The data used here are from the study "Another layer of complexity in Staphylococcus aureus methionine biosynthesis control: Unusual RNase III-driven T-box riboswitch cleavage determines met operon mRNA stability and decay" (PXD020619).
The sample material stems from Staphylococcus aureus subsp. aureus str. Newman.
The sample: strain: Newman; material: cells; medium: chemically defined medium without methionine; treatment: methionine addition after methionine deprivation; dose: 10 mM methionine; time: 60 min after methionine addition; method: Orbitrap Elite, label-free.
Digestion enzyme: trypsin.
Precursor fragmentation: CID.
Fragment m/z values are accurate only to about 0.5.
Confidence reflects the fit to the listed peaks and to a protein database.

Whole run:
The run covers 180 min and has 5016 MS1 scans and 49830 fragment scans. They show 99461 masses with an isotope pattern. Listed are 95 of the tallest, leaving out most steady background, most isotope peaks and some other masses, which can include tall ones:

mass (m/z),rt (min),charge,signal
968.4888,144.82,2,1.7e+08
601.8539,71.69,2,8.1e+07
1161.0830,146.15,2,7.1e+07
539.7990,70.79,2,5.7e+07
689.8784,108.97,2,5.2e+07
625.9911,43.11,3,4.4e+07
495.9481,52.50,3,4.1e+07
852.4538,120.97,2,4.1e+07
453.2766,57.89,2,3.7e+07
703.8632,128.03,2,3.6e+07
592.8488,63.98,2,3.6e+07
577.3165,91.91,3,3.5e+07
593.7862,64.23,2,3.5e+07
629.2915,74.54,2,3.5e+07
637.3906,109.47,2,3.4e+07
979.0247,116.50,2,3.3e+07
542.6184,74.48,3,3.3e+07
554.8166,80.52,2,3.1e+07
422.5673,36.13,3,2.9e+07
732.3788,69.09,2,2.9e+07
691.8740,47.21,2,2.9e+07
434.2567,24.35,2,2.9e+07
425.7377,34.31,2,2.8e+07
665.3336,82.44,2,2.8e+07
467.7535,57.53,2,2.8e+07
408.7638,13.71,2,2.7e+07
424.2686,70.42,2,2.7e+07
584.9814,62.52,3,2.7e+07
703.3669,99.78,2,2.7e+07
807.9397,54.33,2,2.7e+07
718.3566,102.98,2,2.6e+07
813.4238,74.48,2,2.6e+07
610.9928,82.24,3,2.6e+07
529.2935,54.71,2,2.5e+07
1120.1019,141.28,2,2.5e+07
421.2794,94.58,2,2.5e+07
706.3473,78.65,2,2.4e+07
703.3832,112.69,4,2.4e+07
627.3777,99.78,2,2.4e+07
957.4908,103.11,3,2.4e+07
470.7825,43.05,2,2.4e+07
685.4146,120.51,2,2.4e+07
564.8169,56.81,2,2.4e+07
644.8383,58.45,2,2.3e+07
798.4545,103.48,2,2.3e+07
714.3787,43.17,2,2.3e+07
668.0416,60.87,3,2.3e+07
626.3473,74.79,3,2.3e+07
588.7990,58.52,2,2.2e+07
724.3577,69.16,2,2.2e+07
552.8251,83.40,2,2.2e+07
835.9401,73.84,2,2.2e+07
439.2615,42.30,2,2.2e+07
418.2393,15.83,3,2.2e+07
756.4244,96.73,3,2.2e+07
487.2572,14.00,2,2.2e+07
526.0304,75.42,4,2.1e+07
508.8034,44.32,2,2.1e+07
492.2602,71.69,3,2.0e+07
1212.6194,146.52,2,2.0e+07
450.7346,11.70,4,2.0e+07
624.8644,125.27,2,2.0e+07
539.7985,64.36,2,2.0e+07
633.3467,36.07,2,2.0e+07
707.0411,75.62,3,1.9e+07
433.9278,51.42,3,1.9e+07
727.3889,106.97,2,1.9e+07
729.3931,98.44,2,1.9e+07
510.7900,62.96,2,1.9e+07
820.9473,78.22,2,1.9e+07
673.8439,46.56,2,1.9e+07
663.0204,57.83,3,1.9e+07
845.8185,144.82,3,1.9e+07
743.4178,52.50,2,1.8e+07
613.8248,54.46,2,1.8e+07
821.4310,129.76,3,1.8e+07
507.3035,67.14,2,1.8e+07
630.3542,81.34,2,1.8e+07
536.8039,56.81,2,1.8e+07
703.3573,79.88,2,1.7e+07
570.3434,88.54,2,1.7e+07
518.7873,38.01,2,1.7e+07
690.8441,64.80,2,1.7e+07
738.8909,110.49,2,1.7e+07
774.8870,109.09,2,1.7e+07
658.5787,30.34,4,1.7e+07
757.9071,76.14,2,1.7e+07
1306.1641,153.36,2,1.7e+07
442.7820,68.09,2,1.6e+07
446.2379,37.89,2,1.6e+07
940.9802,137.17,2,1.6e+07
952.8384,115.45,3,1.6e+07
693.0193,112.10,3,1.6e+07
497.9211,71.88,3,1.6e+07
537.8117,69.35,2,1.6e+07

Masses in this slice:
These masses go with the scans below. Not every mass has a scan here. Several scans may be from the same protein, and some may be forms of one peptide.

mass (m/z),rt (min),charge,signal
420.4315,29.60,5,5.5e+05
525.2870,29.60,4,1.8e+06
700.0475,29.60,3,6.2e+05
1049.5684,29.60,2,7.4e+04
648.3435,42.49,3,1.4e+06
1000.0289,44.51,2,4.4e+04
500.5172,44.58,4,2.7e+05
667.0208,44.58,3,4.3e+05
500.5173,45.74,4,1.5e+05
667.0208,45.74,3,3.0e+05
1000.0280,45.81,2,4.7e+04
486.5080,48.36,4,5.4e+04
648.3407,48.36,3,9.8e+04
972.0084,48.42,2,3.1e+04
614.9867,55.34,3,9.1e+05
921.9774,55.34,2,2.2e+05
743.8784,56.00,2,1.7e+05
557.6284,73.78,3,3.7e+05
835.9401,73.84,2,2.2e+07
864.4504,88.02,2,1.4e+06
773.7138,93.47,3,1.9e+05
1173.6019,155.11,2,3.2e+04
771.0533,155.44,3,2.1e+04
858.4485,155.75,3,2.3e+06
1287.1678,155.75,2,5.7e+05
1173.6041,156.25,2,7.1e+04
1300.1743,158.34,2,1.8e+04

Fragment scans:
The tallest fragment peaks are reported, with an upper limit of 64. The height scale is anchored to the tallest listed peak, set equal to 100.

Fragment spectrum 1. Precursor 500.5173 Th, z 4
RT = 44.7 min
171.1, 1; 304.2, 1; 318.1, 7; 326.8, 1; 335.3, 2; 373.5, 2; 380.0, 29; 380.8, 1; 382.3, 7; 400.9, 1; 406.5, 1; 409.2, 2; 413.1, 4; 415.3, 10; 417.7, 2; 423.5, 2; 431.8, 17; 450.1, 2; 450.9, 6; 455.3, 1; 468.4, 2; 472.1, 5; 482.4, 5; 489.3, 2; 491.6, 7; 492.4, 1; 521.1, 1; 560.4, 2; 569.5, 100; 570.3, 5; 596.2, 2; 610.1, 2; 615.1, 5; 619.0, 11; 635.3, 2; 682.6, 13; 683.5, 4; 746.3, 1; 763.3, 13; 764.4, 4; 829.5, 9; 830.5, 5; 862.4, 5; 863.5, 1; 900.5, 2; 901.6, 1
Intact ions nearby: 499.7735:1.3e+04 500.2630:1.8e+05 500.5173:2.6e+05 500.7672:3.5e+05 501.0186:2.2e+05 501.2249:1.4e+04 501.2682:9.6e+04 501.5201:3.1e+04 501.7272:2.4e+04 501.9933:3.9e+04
Labelled peaks: y9^3 at 380.0, y10^3 at 413.1, b8^2 at 431.8, b5 at 472.1, y9-H2O^2 at 560.4, y9^2 at 569.5, y15^3 at 596.2, y16^3 at 615.1, y10^2 at 619.0, y11^2 at 682.6, b7 at 763.3, b8 at 862.4, b8 M+1 at 863.5
Top candidate: (cam)-VGGSNYQVPVEVRPERR 0.65; alternatively anything else 0.35

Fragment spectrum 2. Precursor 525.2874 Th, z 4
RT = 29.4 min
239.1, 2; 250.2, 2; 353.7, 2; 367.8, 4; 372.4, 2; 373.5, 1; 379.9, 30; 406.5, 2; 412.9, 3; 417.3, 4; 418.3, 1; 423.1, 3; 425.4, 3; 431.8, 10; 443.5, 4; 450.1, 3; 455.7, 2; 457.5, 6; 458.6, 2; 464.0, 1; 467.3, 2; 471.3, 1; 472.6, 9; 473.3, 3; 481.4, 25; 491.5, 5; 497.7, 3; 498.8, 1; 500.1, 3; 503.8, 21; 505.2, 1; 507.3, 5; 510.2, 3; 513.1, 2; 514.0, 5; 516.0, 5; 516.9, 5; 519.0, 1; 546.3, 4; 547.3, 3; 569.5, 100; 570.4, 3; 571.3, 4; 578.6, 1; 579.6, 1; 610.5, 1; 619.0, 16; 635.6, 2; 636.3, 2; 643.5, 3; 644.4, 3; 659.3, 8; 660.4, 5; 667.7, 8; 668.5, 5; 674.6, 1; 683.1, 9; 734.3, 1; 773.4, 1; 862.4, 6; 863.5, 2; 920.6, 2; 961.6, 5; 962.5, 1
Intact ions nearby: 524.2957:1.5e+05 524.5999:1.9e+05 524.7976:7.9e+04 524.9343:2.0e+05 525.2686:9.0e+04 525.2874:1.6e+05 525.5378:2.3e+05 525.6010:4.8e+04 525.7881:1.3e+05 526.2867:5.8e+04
Labelled peaks: y9^3 at 379.9, b8^2 at 431.8, b9-H2O^2 at 472.6, b9^2 at 481.4, y9^2 at 569.5, b6 at 571.3, y10^2 at 619.0, y11^2 at 683.1, b8 at 862.4, b8 M+1 at 863.5, b9 at 961.6, b9 M+1 at 962.5
Top candidate: RVGGSNYQVPVEVRPERR 0.99

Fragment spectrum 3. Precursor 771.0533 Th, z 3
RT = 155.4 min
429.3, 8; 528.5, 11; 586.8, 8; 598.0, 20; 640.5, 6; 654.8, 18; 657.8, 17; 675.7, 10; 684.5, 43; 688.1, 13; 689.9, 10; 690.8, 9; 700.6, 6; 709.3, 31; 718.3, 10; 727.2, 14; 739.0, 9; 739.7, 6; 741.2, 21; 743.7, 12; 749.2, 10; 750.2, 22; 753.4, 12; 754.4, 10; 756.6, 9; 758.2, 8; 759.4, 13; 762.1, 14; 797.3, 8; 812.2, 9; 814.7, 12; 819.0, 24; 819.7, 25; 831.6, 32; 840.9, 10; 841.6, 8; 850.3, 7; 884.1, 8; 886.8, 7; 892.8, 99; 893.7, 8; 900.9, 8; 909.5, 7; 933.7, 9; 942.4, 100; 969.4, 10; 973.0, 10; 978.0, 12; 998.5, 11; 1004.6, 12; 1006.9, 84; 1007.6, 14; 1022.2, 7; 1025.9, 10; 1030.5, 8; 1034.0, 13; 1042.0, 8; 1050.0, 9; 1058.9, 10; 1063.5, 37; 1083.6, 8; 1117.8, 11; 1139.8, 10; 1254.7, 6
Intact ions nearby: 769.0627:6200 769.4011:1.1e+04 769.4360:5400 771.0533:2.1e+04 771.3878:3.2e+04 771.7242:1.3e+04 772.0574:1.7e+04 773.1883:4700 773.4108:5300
Labelled peaks: none
Top candidate: not identified

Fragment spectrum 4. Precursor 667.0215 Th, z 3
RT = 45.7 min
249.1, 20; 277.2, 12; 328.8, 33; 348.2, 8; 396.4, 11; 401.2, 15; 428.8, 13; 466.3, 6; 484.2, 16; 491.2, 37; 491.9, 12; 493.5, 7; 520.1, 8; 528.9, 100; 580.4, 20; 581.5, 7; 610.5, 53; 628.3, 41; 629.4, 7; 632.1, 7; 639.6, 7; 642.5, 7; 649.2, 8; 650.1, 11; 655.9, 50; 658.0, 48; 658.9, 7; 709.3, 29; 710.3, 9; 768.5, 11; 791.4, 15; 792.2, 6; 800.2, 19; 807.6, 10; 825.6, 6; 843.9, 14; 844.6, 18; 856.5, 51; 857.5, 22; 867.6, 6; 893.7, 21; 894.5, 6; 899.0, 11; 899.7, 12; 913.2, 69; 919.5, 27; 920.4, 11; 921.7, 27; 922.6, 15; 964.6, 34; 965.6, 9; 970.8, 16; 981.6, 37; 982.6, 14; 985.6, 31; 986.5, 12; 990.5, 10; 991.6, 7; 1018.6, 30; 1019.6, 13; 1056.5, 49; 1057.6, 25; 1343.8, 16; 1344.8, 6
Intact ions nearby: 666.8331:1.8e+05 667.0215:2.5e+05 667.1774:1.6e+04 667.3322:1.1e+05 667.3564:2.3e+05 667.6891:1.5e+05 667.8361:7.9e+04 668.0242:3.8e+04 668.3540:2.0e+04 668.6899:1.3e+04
Labelled peaks: y5^2 at 328.8, b7^2 at 396.4, y3 at 401.2, y8^2 at 491.2, b6 at 628.3, b6 M+1 at 629.4, b7 at 791.4, b7 M+1 at 792.2, b14^2 at 800.2, y15^2 at 843.9, y16^2 at 893.7, b16^2 at 913.2, b8 at 919.5, b8 M+1 at 920.4, y8 at 981.6, y8 M+1 at 982.6, b9 at 1018.6, b9 M+1 at 1019.6, b12 at 1343.8, b12 M+1 at 1344.8
Top candidate: (cam)-RVGGSNYQVPVEVRPER 0.70; alternatively anything else 0.30

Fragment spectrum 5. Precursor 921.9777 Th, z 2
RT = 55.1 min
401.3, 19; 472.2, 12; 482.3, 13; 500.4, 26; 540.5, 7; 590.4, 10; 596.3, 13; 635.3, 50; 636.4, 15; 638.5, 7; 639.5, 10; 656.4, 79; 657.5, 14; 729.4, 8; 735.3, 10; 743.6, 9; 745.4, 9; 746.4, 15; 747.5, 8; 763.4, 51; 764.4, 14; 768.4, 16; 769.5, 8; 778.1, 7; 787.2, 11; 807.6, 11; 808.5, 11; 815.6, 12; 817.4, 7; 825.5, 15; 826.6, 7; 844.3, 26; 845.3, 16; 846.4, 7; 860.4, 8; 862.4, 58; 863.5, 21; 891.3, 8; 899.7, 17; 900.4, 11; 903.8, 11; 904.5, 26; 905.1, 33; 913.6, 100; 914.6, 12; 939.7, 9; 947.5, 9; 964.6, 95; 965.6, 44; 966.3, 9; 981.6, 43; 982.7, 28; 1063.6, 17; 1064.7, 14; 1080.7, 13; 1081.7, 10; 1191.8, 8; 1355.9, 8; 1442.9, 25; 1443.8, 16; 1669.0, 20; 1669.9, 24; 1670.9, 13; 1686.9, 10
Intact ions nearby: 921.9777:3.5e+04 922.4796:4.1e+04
Labelled peaks: y3 at 401.3, b5 at 472.2, y8-H2O^2 at 482.3, y4-NH3 at 540.5, b6 at 635.3, b6 M+1 at 636.4, y5-H2O at 638.5, y5-NH3 at 639.5, y5 at 656.4, y5 M+1 at 657.5, a7 at 735.3, y12^2 at 743.6, b7-H2O at 745.4, b7-NH3 at 746.4, b7-NH3 M+1 at 747.5, b7 at 763.4, b7 M+1 at 764.4, y6-NH3 at 768.4, y6-NH3 M+1 at 769.5, y13-H2O^2 at 778.1, y13^2 at 787.2, y14^2 at 815.6, y15^2 at 844.3, b8 at 862.4, b8 M+1 at 863.5, y8-NH3 at 964.6, y8-NH3 M+1 at 965.6, y8 at 981.6, y8 M+1 at 982.7, y9-NH3 at 1063.6, y9-NH3 M+1 at 1064.7, y9 at 1080.7, y9 M+1 at 1081.7, y10-NH3 at 1191.8, b13 at 1442.9, b13 M+1 at 1443.8, y15-NH3 at 1669.9, y15-NH3 M+1 at 1670.9, y15 at 1686.9
Top candidate: (cam)-VGGSNYQVPVEVRPER 0.85; alternatively anything else 0.15

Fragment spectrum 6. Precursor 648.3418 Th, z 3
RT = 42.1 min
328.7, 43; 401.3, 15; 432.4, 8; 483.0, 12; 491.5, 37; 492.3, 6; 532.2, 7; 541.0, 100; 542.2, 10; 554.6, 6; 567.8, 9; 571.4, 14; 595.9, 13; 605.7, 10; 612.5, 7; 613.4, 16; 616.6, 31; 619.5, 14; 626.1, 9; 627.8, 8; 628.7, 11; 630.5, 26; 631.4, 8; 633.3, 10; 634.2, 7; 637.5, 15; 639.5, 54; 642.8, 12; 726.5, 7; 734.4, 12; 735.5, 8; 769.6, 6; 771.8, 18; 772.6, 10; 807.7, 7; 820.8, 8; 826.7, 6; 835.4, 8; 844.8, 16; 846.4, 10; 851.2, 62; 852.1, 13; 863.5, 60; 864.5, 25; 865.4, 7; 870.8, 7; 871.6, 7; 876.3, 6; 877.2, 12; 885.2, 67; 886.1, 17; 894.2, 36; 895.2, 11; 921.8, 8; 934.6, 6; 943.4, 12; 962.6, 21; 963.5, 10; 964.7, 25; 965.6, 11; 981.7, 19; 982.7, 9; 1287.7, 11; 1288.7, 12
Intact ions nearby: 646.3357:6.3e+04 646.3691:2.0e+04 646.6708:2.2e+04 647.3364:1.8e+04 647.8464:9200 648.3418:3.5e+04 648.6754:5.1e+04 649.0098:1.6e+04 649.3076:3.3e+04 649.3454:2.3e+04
Compared with scan 5, the neutral mass is about 100.06 Da heavier. The peaks in common include scan 5's y3 and y8. Shifted by that mass, divided by the ion's charge: that scan's b7 to 863.5 (b8 here), b8 to 962.6 (b9 here), y15^2 to 894.2 (y16^2 here).
Labelled peaks: y3 at 401.3, b8^2 at 432.4, y8^2 at 491.5, y9^2 at 541.0, b6 at 571.4, y10^2 at 605.7, p-H2O^3 at 642.8, b7 at 734.4, b15^2 at 820.8, y15^2 at 844.8, b8 at 863.5, b8 M+1 at 864.5, b16^2 at 885.2, y16^2 at 894.2, b9 at 962.6, b9 M+1 at 963.5, y8-NH3 at 964.7, y8-NH3 M+1 at 965.6, y8 at 981.7, y8 M+1 at 982.7, b12 at 1287.7
Top candidate: RVGGSNYQ(deam)VPVEVRPER 0.95

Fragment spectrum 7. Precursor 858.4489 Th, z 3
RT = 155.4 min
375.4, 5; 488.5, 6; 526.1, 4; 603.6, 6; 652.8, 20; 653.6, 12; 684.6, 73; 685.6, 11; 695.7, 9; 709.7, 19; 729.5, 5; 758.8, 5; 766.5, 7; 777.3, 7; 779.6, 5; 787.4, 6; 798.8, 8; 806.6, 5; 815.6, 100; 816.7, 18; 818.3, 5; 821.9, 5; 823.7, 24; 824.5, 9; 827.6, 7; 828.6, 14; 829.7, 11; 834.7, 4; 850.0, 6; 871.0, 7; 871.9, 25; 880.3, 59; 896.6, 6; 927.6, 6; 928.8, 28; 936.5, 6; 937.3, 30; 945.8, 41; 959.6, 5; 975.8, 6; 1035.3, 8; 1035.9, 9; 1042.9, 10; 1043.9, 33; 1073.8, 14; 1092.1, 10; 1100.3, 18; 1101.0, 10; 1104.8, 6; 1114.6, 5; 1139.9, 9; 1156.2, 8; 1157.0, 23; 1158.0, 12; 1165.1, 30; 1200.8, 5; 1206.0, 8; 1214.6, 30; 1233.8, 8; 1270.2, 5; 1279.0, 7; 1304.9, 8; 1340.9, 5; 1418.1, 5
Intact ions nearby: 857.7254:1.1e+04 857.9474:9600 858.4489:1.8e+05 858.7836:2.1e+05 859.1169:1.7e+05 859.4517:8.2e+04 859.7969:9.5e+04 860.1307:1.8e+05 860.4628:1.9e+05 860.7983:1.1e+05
Labelled peaks: y3 at 375.4, b12^2 at 652.8, y6 at 684.6, y6 M+1 at 685.6, b13^2 at 709.7, b7 at 729.5, y7 at 815.6, y7 M+1 at 816.7, b15^2 at 823.7, b8 at 828.6, b16^2 at 880.3, y8 at 928.8, b17^2 at 945.8, b9 at 975.8, y9 at 1042.9, b19^2 at 1043.9, b20^2 at 1100.3, b10 at 1104.8, y10-NH3 at 1139.9, y10 at 1157.0, y10 M+1 at 1158.0, b22^2 at 1214.6, b11 at 1233.8, b12 at 1304.9, y12 at 1340.9, b13 at 1418.1
Top candidate: SGRDALEVFEEAINNIMPVLEVK 0.99

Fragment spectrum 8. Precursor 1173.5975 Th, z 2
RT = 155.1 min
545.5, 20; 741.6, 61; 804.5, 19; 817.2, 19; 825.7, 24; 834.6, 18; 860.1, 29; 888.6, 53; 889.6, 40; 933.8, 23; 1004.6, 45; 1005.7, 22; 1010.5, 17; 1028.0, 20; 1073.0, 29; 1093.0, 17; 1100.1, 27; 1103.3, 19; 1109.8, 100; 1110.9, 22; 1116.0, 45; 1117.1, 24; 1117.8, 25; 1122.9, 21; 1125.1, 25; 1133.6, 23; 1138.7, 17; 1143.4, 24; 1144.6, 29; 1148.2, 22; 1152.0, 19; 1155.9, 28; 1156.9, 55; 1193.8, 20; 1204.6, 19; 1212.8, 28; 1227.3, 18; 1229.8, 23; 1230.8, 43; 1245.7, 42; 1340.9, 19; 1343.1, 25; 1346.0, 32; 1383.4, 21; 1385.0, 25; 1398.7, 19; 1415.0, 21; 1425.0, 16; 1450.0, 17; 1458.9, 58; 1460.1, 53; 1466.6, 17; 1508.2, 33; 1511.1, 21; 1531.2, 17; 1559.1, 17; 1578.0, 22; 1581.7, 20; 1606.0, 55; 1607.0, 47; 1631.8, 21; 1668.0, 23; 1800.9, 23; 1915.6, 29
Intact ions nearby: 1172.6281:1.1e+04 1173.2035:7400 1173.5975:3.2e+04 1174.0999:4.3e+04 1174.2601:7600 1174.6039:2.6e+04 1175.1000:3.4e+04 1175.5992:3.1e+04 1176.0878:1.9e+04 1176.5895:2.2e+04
Labelled peaks: y4 at 545.5, y6 at 741.6, b7 at 804.5, y7 at 888.6, b8 at 933.8, b9 at 1004.6, b9 M+1 at 1005.7, y9 at 1116.0, y9 M+1 at 1117.1, b10 at 1117.8, y10-NH3 at 1212.8, y10 at 1229.8, y11 at 1343.1, b12 at 1346.0, b13 at 1458.9, b13 M+1 at 1460.1, a14 at 1578.0, b14 at 1606.0, b14 M+1 at 1607.0
Top candidate: DALEVFEEAINNIM(ox)PVLE(cam)VK 0.25; alternatively DALEVFEEAINNIM(ox)PVLEVK(cam) 0.10; alternatively anything else 0.65

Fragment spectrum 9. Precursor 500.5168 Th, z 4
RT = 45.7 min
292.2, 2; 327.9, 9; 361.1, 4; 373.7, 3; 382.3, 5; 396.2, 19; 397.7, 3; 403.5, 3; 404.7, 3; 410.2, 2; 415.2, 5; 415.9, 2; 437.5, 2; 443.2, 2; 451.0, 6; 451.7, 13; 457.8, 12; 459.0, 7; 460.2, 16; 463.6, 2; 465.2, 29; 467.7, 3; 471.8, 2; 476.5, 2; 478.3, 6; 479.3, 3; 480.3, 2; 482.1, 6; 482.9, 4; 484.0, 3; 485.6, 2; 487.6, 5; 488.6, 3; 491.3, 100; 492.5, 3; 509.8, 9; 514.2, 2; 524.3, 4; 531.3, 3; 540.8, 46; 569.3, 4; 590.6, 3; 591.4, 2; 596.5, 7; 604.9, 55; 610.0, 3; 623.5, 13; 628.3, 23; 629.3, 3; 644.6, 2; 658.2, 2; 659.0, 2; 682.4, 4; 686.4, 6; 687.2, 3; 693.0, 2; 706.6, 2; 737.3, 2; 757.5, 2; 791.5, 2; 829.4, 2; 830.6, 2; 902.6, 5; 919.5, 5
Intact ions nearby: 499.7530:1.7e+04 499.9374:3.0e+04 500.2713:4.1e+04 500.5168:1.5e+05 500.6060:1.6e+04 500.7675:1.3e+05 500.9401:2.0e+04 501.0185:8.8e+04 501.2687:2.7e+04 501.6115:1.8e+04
Labelled peaks: y8^3 at 327.9, b7^2 at 396.2, b8^2 at 460.2, y8^2 at 491.3, b9^2 at 509.8, y9^2 at 540.8, y10^2 at 604.9, b6 at 628.3, b6 M+1 at 629.3, y11^2 at 686.4, b8 at 919.5
Top candidate: (cam)-RVGGSNYQVPVEVRPER 0.35; alternatively anything else 0.65

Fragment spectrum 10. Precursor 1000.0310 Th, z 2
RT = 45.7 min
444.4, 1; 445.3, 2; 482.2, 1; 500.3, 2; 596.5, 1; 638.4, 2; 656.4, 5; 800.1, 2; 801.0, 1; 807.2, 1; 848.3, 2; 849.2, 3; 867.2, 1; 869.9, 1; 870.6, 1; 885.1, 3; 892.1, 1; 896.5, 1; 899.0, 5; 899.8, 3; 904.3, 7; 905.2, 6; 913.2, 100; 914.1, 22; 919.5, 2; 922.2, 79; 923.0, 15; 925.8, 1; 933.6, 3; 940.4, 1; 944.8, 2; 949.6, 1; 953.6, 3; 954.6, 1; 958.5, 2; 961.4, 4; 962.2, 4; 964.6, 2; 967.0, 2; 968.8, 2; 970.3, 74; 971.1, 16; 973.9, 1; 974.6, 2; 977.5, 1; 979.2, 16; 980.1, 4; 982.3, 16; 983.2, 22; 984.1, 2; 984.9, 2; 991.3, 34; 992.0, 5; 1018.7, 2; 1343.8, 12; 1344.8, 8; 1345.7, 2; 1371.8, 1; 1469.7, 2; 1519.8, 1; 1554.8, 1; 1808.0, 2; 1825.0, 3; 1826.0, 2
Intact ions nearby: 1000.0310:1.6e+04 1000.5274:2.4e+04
Labelled peaks: none
Top candidate: unassigned

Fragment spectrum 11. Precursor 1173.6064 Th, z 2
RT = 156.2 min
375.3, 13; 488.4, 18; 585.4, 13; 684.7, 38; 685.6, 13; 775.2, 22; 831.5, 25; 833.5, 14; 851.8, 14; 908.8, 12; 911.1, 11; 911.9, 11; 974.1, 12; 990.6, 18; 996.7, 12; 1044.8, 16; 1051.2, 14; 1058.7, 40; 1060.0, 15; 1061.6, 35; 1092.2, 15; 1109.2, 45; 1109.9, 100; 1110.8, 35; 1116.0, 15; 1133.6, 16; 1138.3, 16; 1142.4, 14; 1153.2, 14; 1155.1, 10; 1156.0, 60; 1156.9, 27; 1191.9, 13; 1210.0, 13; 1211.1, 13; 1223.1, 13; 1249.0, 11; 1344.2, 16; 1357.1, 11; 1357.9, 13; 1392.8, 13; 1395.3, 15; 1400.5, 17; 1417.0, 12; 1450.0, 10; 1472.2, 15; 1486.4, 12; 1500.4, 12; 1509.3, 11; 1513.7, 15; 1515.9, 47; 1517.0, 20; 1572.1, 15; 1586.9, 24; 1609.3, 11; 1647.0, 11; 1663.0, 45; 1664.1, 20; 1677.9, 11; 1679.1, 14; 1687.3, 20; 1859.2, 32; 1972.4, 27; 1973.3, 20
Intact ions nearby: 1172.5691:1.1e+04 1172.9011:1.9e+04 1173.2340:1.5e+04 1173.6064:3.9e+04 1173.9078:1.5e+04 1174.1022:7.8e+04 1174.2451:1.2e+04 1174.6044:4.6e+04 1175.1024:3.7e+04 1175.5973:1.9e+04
Labelled peaks: y3 at 375.3, y4 at 488.4, b5 at 585.4, y6 at 684.7, y6 M+1 at 685.6, y7 at 831.5, a7 at 833.5, b8 at 990.6, y9 at 1058.7, b9 at 1061.6, y12 at 1357.1, b13 at 1515.9, b13 M+1 at 1517.0, b14 at 1663.0, b14 M+1 at 1664.1, b16 at 1859.2
Top candidate: (cam)-DALEVFEEAINNIM(ox)PVLEVK 0.40; alternatively anything else 0.60

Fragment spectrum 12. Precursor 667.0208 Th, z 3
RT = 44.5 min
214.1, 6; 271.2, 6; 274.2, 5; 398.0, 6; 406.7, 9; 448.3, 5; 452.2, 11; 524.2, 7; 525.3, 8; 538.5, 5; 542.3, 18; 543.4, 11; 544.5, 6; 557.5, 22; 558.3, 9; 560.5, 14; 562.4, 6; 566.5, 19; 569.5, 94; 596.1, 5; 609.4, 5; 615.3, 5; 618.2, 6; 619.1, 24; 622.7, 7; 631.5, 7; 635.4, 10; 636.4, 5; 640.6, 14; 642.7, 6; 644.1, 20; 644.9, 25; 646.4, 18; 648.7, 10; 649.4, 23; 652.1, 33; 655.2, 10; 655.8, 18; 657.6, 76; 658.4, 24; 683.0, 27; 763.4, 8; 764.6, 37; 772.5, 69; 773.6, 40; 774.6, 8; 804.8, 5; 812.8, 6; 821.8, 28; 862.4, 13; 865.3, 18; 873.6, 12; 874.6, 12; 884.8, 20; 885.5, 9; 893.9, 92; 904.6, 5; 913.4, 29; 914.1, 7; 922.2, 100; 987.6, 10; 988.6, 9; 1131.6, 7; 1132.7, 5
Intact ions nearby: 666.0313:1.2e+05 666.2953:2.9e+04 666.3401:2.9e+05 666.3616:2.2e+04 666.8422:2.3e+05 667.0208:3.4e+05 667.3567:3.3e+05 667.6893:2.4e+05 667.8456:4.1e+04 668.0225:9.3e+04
Against scan 2, the neutral mass is about 99.08 Da lighter. Shared peaks include scan 2's y9^2, y10^2 and y11^2. Moved by the same mass: scan 2's b8 to 763.4 (b7 here), b9 to 862.4 (b8 here).
Labelled peaks: b2 at 214.1, b3 at 271.2, y6^2 at 406.7, y4 at 557.5, y4 M+1 at 558.3, y9-H2O^2 at 560.5, y9^2 at 569.5, y15^3 at 596.1, y16^3 at 615.3, b6-NH3 at 618.2, y10^2 at 619.1, b6 at 635.4, b6 M+1 at 636.4, b12^2 at 644.1, y11^2 at 683.0, b7 at 763.4, y12^2 at 764.6, y13^2 at 821.8, b8 at 862.4, y14^2 at 865.3, y15^2 at 893.9, y16^2 at 922.2
Top candidate: (cam)-VGGSNYQVPVEVRPERR 0.85; alternatively anything else 0.15

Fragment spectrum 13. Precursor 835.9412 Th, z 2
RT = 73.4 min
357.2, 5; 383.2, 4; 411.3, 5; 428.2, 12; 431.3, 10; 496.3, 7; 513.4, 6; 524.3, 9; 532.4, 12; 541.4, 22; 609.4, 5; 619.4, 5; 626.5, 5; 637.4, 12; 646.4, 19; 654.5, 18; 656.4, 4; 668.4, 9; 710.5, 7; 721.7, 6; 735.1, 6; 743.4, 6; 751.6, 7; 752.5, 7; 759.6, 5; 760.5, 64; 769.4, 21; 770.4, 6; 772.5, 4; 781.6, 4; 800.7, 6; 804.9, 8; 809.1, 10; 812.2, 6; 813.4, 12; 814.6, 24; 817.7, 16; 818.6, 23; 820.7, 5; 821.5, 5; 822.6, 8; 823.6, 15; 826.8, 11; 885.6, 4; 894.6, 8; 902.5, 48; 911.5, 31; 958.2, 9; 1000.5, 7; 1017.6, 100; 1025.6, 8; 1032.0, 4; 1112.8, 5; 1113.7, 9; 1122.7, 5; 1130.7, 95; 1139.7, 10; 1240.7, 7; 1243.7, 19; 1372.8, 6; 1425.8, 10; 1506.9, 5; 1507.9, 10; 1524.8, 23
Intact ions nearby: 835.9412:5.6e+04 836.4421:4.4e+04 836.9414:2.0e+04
Labelled peaks: y4-NH3 at 357.2, b4-NH3 at 411.3, b4 at 428.2, y5 at 431.3, a5 at 513.4, b5-NH3 at 524.3, y6 at 532.4, b5 at 541.4, a6 at 626.5, b6-NH3 at 637.4, y7 at 646.4, b6 at 654.5, y8-NH3 at 743.4, b7-H2O at 751.6, b7-NH3 at 752.5, y8 at 760.5, b7 at 769.4, b7 M+1 at 770.4, b8-H2O at 822.6, b8-NH3 at 823.6, p-H2O^2 at 826.8, b9-NH3 at 894.6, y10 at 902.5, b9 at 911.5, y11-NH3 at 1000.5, y11 at 1017.6, b10 at 1025.6, b11-NH3 at 1122.7, y12 at 1130.7, b11 at 1139.7, b12 at 1240.7, y13 at 1243.7, y14 at 1372.8, b15 at 1425.8, b16-H2O at 1506.9, b16 at 1524.8
Top candidate: LANEILDAANNTGGAVK 0.99

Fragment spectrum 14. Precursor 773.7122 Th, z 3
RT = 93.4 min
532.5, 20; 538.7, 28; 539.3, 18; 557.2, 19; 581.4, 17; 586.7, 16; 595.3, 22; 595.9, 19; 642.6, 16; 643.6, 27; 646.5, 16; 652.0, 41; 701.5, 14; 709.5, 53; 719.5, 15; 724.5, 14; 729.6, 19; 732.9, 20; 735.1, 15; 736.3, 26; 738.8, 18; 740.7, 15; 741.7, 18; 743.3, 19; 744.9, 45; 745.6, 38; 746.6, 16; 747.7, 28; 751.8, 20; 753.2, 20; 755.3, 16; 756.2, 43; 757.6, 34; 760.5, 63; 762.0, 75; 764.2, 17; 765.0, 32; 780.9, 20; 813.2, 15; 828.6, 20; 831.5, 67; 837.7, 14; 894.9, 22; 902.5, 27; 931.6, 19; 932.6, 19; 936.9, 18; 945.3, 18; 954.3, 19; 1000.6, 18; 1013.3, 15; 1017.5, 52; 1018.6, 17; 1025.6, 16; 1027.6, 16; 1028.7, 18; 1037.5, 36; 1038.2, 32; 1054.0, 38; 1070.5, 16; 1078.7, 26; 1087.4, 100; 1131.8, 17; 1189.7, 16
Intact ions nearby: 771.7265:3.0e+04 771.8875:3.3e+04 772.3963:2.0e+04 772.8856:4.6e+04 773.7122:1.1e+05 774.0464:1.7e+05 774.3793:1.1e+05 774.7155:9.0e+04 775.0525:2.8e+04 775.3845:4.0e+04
Compared with scan 13, the neutral mass is about 648.25 Da heavier. The peaks in common include scan 13's y6, y7, y8, y10 and y11. Moved by the same mass: scan 13's b5 to 1189.7 (b10 here).
Labelled peaks: y6 at 532.5, b10^2 at 595.3, y7 at 646.5, b11^2 at 652.0, b12^2 at 709.5, b13^2 at 744.9, y8 at 760.5, y9 at 831.5, b15^2 at 837.7, y10 at 902.5, b17^2 at 945.3, y11 at 1017.5, y11 M+1 at 1018.6, b20-H2O^2 at 1028.7, b20^2 at 1037.5, b21^2 at 1087.4, b10 at 1189.7
Top candidate: TM(ox)EDRLANEILDAANNTGGAVK 0.99

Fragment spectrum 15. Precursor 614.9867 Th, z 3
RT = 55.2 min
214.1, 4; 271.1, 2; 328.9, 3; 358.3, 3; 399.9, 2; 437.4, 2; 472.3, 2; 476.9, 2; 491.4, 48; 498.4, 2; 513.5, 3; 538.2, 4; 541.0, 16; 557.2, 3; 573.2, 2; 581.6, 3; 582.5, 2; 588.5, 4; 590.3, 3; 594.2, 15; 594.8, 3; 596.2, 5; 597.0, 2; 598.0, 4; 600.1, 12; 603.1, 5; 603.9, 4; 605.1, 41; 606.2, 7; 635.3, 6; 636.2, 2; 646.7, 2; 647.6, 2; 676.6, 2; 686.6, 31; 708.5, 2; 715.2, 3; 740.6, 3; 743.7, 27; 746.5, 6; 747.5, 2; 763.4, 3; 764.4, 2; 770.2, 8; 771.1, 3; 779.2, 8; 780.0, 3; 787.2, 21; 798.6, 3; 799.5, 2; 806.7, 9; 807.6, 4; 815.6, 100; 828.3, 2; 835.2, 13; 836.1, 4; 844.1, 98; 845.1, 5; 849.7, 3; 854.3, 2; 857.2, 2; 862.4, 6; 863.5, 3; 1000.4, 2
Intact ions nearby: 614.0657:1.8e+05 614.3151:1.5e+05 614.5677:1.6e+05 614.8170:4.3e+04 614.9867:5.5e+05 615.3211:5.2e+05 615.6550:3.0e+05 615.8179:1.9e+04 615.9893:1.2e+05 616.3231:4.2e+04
The same neutral mass as scan 5, at another charge and at about the same time. Shared peaks include that scan's b5, b6, b7, b8, y12^2, y13^2, y14^2 and y15^2.
Labelled peaks: b2 at 214.1, b3 at 271.1, b4 at 358.3, b5 at 472.3, y8^2 at 491.4, y9^2 at 541.0, b11^2 at 594.2, y10^2 at 605.1, b6 at 635.3, b6 M+1 at 636.2, y11^2 at 686.6, y12^2 at 743.7, b7 at 763.4, b14^2 at 770.2, y13^2 at 787.2, y14-H2O^2 or y14-NH3^2 at 806.7, y14^2 at 815.6, b15^2 or y15-H2O^2 at 835.2, y15^2 at 844.1, b8 at 862.4, b8 M+1 at 863.5
Top candidate: (cam)-VGGSNYQVPVEVRPER 0.75; alternatively anything else 0.25

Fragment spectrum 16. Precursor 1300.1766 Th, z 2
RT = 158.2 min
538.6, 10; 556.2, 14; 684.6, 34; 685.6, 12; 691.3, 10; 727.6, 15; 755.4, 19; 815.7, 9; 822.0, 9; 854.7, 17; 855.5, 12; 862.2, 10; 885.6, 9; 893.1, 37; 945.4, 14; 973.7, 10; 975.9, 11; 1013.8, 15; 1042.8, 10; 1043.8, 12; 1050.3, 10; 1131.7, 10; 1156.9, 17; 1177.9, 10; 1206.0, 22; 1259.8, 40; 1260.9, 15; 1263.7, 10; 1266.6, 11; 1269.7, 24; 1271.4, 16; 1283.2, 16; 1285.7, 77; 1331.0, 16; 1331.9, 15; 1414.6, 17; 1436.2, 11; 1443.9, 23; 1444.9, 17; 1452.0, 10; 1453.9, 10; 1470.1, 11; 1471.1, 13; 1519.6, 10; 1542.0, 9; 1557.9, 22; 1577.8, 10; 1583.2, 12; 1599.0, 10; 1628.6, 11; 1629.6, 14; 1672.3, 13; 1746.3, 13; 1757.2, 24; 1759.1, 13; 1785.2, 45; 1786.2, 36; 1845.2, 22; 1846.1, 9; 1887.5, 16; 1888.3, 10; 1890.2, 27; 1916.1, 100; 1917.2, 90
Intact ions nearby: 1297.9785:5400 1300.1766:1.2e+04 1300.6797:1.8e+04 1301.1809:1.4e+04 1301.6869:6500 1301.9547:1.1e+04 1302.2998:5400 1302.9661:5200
Against scan 7, this peptide measures about 26.01 Da heavier. The peaks in common include that scan's y6, y7, y9 and y10. Moved by the same mass, divided by the ion's charge: that scan's b7 to 755.4, b8 to 854.7, b11 to 1259.8, b13 to 1443.9, b16^2 to 893.1.
Labelled peaks: y6 at 684.6, y6 M+1 at 685.6, a7 at 727.6, b7 at 755.4, y7 at 815.7, b8 at 854.7, b16^2 at 893.1, a9 at 973.7, y9 at 1042.8, y10 at 1156.9, b21^2 at 1177.9, b11 at 1259.8, b11 M+1 at 1260.9, y11 at 1269.7, b13 at 1443.9, b13 M+1 at 1444.9, y13-H2O at 1452.0, y13 at 1470.1, y13 M+1 at 1471.1, b14 at 1557.9, y14 at 1599.0, y15 at 1746.3, b16 at 1785.2, b16 M+1 at 1786.2, y16 at 1845.2, y16 M+1 at 1846.1, b17 at 1916.1, b17 M+1 at 1917.2
Top candidate: (+26)-SGRDALEVFEEAINNIMPVLEVK 0.70; alternatively anything else 0.30

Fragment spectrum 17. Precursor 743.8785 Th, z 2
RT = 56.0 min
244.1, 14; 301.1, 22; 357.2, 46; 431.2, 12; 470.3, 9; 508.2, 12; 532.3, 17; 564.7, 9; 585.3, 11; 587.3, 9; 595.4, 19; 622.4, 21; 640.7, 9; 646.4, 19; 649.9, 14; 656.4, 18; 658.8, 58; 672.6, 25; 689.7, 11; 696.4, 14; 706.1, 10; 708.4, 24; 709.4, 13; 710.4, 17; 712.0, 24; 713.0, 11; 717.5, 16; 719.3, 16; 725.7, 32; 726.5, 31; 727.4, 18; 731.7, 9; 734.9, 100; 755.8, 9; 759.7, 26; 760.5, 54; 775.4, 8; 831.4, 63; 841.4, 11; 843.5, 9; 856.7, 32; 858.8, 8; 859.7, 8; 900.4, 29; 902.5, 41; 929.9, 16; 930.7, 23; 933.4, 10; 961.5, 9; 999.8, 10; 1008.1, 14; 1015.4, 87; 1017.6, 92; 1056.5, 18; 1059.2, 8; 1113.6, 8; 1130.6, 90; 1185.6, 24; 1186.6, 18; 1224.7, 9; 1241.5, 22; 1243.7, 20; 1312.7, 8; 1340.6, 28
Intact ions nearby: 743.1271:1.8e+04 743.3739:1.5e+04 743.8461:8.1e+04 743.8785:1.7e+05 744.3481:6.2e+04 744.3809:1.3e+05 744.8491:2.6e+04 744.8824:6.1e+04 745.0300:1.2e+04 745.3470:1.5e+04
Relative to scan 13, this peptide measures about 184.13 Da lighter. Recurring here: that scan's y5, y6, y7, y8, y10, y11, y12 and y13. Moved by the same mass: scan 13's b4 to 244.1 (b2 here), b5 to 357.2 (b3 here), b6 to 470.3 (b4 here), b7 to 585.3 (b5 here), b10 to 841.4 (b8 here).
Labelled peaks: b2 at 244.1, b3 at 357.2, y5 at 431.2, b4 at 470.3, y6 at 532.3, b5 at 585.3, y13^2 at 622.4, y7 at 646.4, b6 at 656.4, b7-NH3 at 710.4, p-H2O^2 at 734.9, y8 at 760.5, y9 at 831.4, b8 at 841.4, y10 at 902.5, y11 at 1017.6, b10 at 1056.5, b11 or y12-NH3 at 1113.6, y12 at 1130.6, b13 at 1241.5, y13 at 1243.7, a14 at 1312.7, b14 at 1340.6
Top candidate: NEILDAANNTGGAVK 0.99

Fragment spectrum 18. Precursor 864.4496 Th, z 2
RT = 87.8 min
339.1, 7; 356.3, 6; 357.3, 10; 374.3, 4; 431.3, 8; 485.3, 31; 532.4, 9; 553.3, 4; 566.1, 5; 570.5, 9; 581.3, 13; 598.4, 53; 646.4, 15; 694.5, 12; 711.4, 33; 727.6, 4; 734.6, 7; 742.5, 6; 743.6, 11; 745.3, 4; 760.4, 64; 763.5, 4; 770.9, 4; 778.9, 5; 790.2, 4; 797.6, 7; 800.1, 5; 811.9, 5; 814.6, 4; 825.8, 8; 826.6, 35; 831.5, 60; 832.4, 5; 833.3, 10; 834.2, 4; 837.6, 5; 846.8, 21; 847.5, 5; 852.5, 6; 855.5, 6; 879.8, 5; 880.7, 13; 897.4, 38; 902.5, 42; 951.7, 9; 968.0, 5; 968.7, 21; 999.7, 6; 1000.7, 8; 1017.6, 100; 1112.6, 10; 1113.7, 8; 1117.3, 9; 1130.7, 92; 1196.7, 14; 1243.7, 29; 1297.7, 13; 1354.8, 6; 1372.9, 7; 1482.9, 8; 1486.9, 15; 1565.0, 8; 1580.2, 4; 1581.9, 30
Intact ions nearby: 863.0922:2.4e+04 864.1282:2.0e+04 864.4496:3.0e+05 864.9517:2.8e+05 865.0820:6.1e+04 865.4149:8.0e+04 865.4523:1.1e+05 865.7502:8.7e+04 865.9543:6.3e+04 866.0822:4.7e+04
Relative to scan 13, the neutral mass is about 57.02 Da heavier. Recurring here: that scan's y6, y7, y8, y10, y11, y12, y13 and y14. Shifted by that mass: scan 13's b4 to 485.3, b5 to 598.4, b6 to 711.4, b7 to 826.6, b9 to 968.7.
Labelled peaks: b3-NH3 at 339.1, y4-NH3 at 357.3, y4 at 374.3, y5 at 431.3, b4 at 485.3, y6 at 532.4, y12^2 at 566.1, a5 at 570.5, b5-NH3 at 581.3, b5 at 598.4, y7 at 646.4, b6-NH3 at 694.5, b6 at 711.4, y8-H2O at 742.5, y8 at 760.4, b7 at 826.6, y9 at 831.5, y9 M+1 at 832.4, p-H2O^2 at 855.5, b8 at 897.4, y10 at 902.5, b9-NH3 at 951.7, b9 at 968.7, y11-H2O at 999.7, y11 at 1017.6, y12-H2O at 1112.6, y12 at 1130.7, b11 at 1196.7, y13 at 1243.7, b12 at 1297.7, y14 at 1372.9, b15 at 1482.9, y15 at 1486.9, b16-NH3 at 1565.0, b16 at 1581.9
Top candidate: (cam)-LANEILDAANNTGGAVK 0.90

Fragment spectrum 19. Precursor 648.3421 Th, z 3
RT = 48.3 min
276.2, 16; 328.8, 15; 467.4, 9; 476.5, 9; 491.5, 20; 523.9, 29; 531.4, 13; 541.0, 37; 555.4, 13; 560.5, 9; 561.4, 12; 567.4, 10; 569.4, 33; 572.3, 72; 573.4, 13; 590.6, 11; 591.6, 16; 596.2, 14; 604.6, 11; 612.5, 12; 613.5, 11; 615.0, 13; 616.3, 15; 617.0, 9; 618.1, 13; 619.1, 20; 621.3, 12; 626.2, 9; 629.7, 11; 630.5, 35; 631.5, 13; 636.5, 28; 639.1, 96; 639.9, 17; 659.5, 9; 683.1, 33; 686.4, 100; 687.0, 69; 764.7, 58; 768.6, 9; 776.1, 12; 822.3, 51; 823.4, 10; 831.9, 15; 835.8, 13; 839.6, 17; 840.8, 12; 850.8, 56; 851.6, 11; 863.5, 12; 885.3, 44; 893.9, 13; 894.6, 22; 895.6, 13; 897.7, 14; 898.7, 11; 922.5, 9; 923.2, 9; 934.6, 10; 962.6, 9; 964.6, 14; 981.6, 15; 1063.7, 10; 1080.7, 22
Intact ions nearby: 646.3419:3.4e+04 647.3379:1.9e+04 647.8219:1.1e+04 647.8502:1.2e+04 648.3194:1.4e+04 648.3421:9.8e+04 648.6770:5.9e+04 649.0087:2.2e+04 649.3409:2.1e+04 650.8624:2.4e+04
Same precursor as scan 6, but 6 min later. A modification may sit on another residue here, which would move the fragments between the two sites. Shared peaks include scan 6's b8, b9, b16^2, y8, y8^2, y9^2 and y16^2.
Labelled peaks: y8^2 at 491.5, y9^2 at 541.0, b6-NH3 at 555.4, b6 at 572.3, b6 M+1 at 573.4, y11^2 at 686.4, b8 at 863.5, b16^2 at 885.3, y16^2 at 893.9, b9 at 962.6, y8 at 981.6, y9 at 1080.7
Top candidate: RVGGSN(deam)YQVPVEVRPER 0.85; alternatively anything else 0.15

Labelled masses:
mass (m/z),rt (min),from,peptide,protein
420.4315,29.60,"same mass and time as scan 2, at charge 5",RVGGSNYQVPVEVRPERR,rpsG
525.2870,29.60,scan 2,RVGGSNYQVPVEVRPERR,rpsG
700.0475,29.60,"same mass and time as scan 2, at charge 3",RVGGSNYQVPVEVRPERR,rpsG
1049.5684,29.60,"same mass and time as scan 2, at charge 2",RVGGSNYQVPVEVRPERR,rpsG
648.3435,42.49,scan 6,RVGGSNYQ(deam)VPVEVRPER,rpsG
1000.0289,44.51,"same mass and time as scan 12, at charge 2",(cam)-VGGSNYQVPVEVRPERR,rpsG
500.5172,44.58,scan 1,(cam)-VGGSNYQVPVEVRPERR (uncertain),"rpsG, if the peptide is right"
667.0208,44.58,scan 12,(cam)-VGGSNYQVPVEVRPERR,rpsG
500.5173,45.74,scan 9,(cam)-RVGGSNYQVPVEVRPER (only a guess),"rpsG, if the peptide is right"
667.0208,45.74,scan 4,(cam)-RVGGSNYQVPVEVRPER (uncertain),"rpsG, if the peptide is right"
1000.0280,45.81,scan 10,unknown,-
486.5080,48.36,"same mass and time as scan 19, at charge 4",RVGGSN(deam)YQVPVEVRPER,rpsG
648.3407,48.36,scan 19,RVGGSN(deam)YQVPVEVRPER,rpsG
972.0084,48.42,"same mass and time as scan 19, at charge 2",RVGGSN(deam)YQVPVEVRPER,rpsG
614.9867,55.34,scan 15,(cam)-VGGSNYQVPVEVRPER (uncertain),"rpsG, if the peptide is right"
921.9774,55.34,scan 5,(cam)-VGGSNYQVPVEVRPER,rpsG
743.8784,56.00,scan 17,NEILDAANNTGGAVK,rpsG
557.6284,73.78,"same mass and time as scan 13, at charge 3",LANEILDAANNTGGAVK,rpsG
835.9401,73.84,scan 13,LANEILDAANNTGGAVK,rpsG
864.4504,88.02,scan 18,(cam)-LANEILDAANNTGGAVK,rpsG
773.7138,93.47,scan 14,TM(ox)EDRLANEILDAANNTGGAVK,rpsG
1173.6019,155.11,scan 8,DALEVFEEAINNIM(ox)PVLE(cam)VK (only a guess),"rpsG, if the peptide is right"
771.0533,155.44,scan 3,unknown,-
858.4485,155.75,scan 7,SGRDALEVFEEAINNIMPVLEVK,rpsG
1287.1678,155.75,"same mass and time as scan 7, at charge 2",SGRDALEVFEEAINNIMPVLEVK,rpsG
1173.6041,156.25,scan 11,(cam)-DALEVFEEAINNIM(ox)PVLEVK (only a guess),"rpsG, if the peptide is right"
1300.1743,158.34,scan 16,(+26)-SGRDALEVFEEAINNIMPVLEVK (uncertain),"rpsG, if the peptide is right"

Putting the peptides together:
- Scans 2, 5, 6, 7, 12, 13, 14, 17, 18 and 19: 8 peptides of Small ribosomal subunit protein uS7 (rpsG, A6QEJ8). These scans cover residues 54-76, 79-96 and 115-136 of its 156 residues. Scans 1, 4, 8, 9, 11, 15 and 16 may belong here too.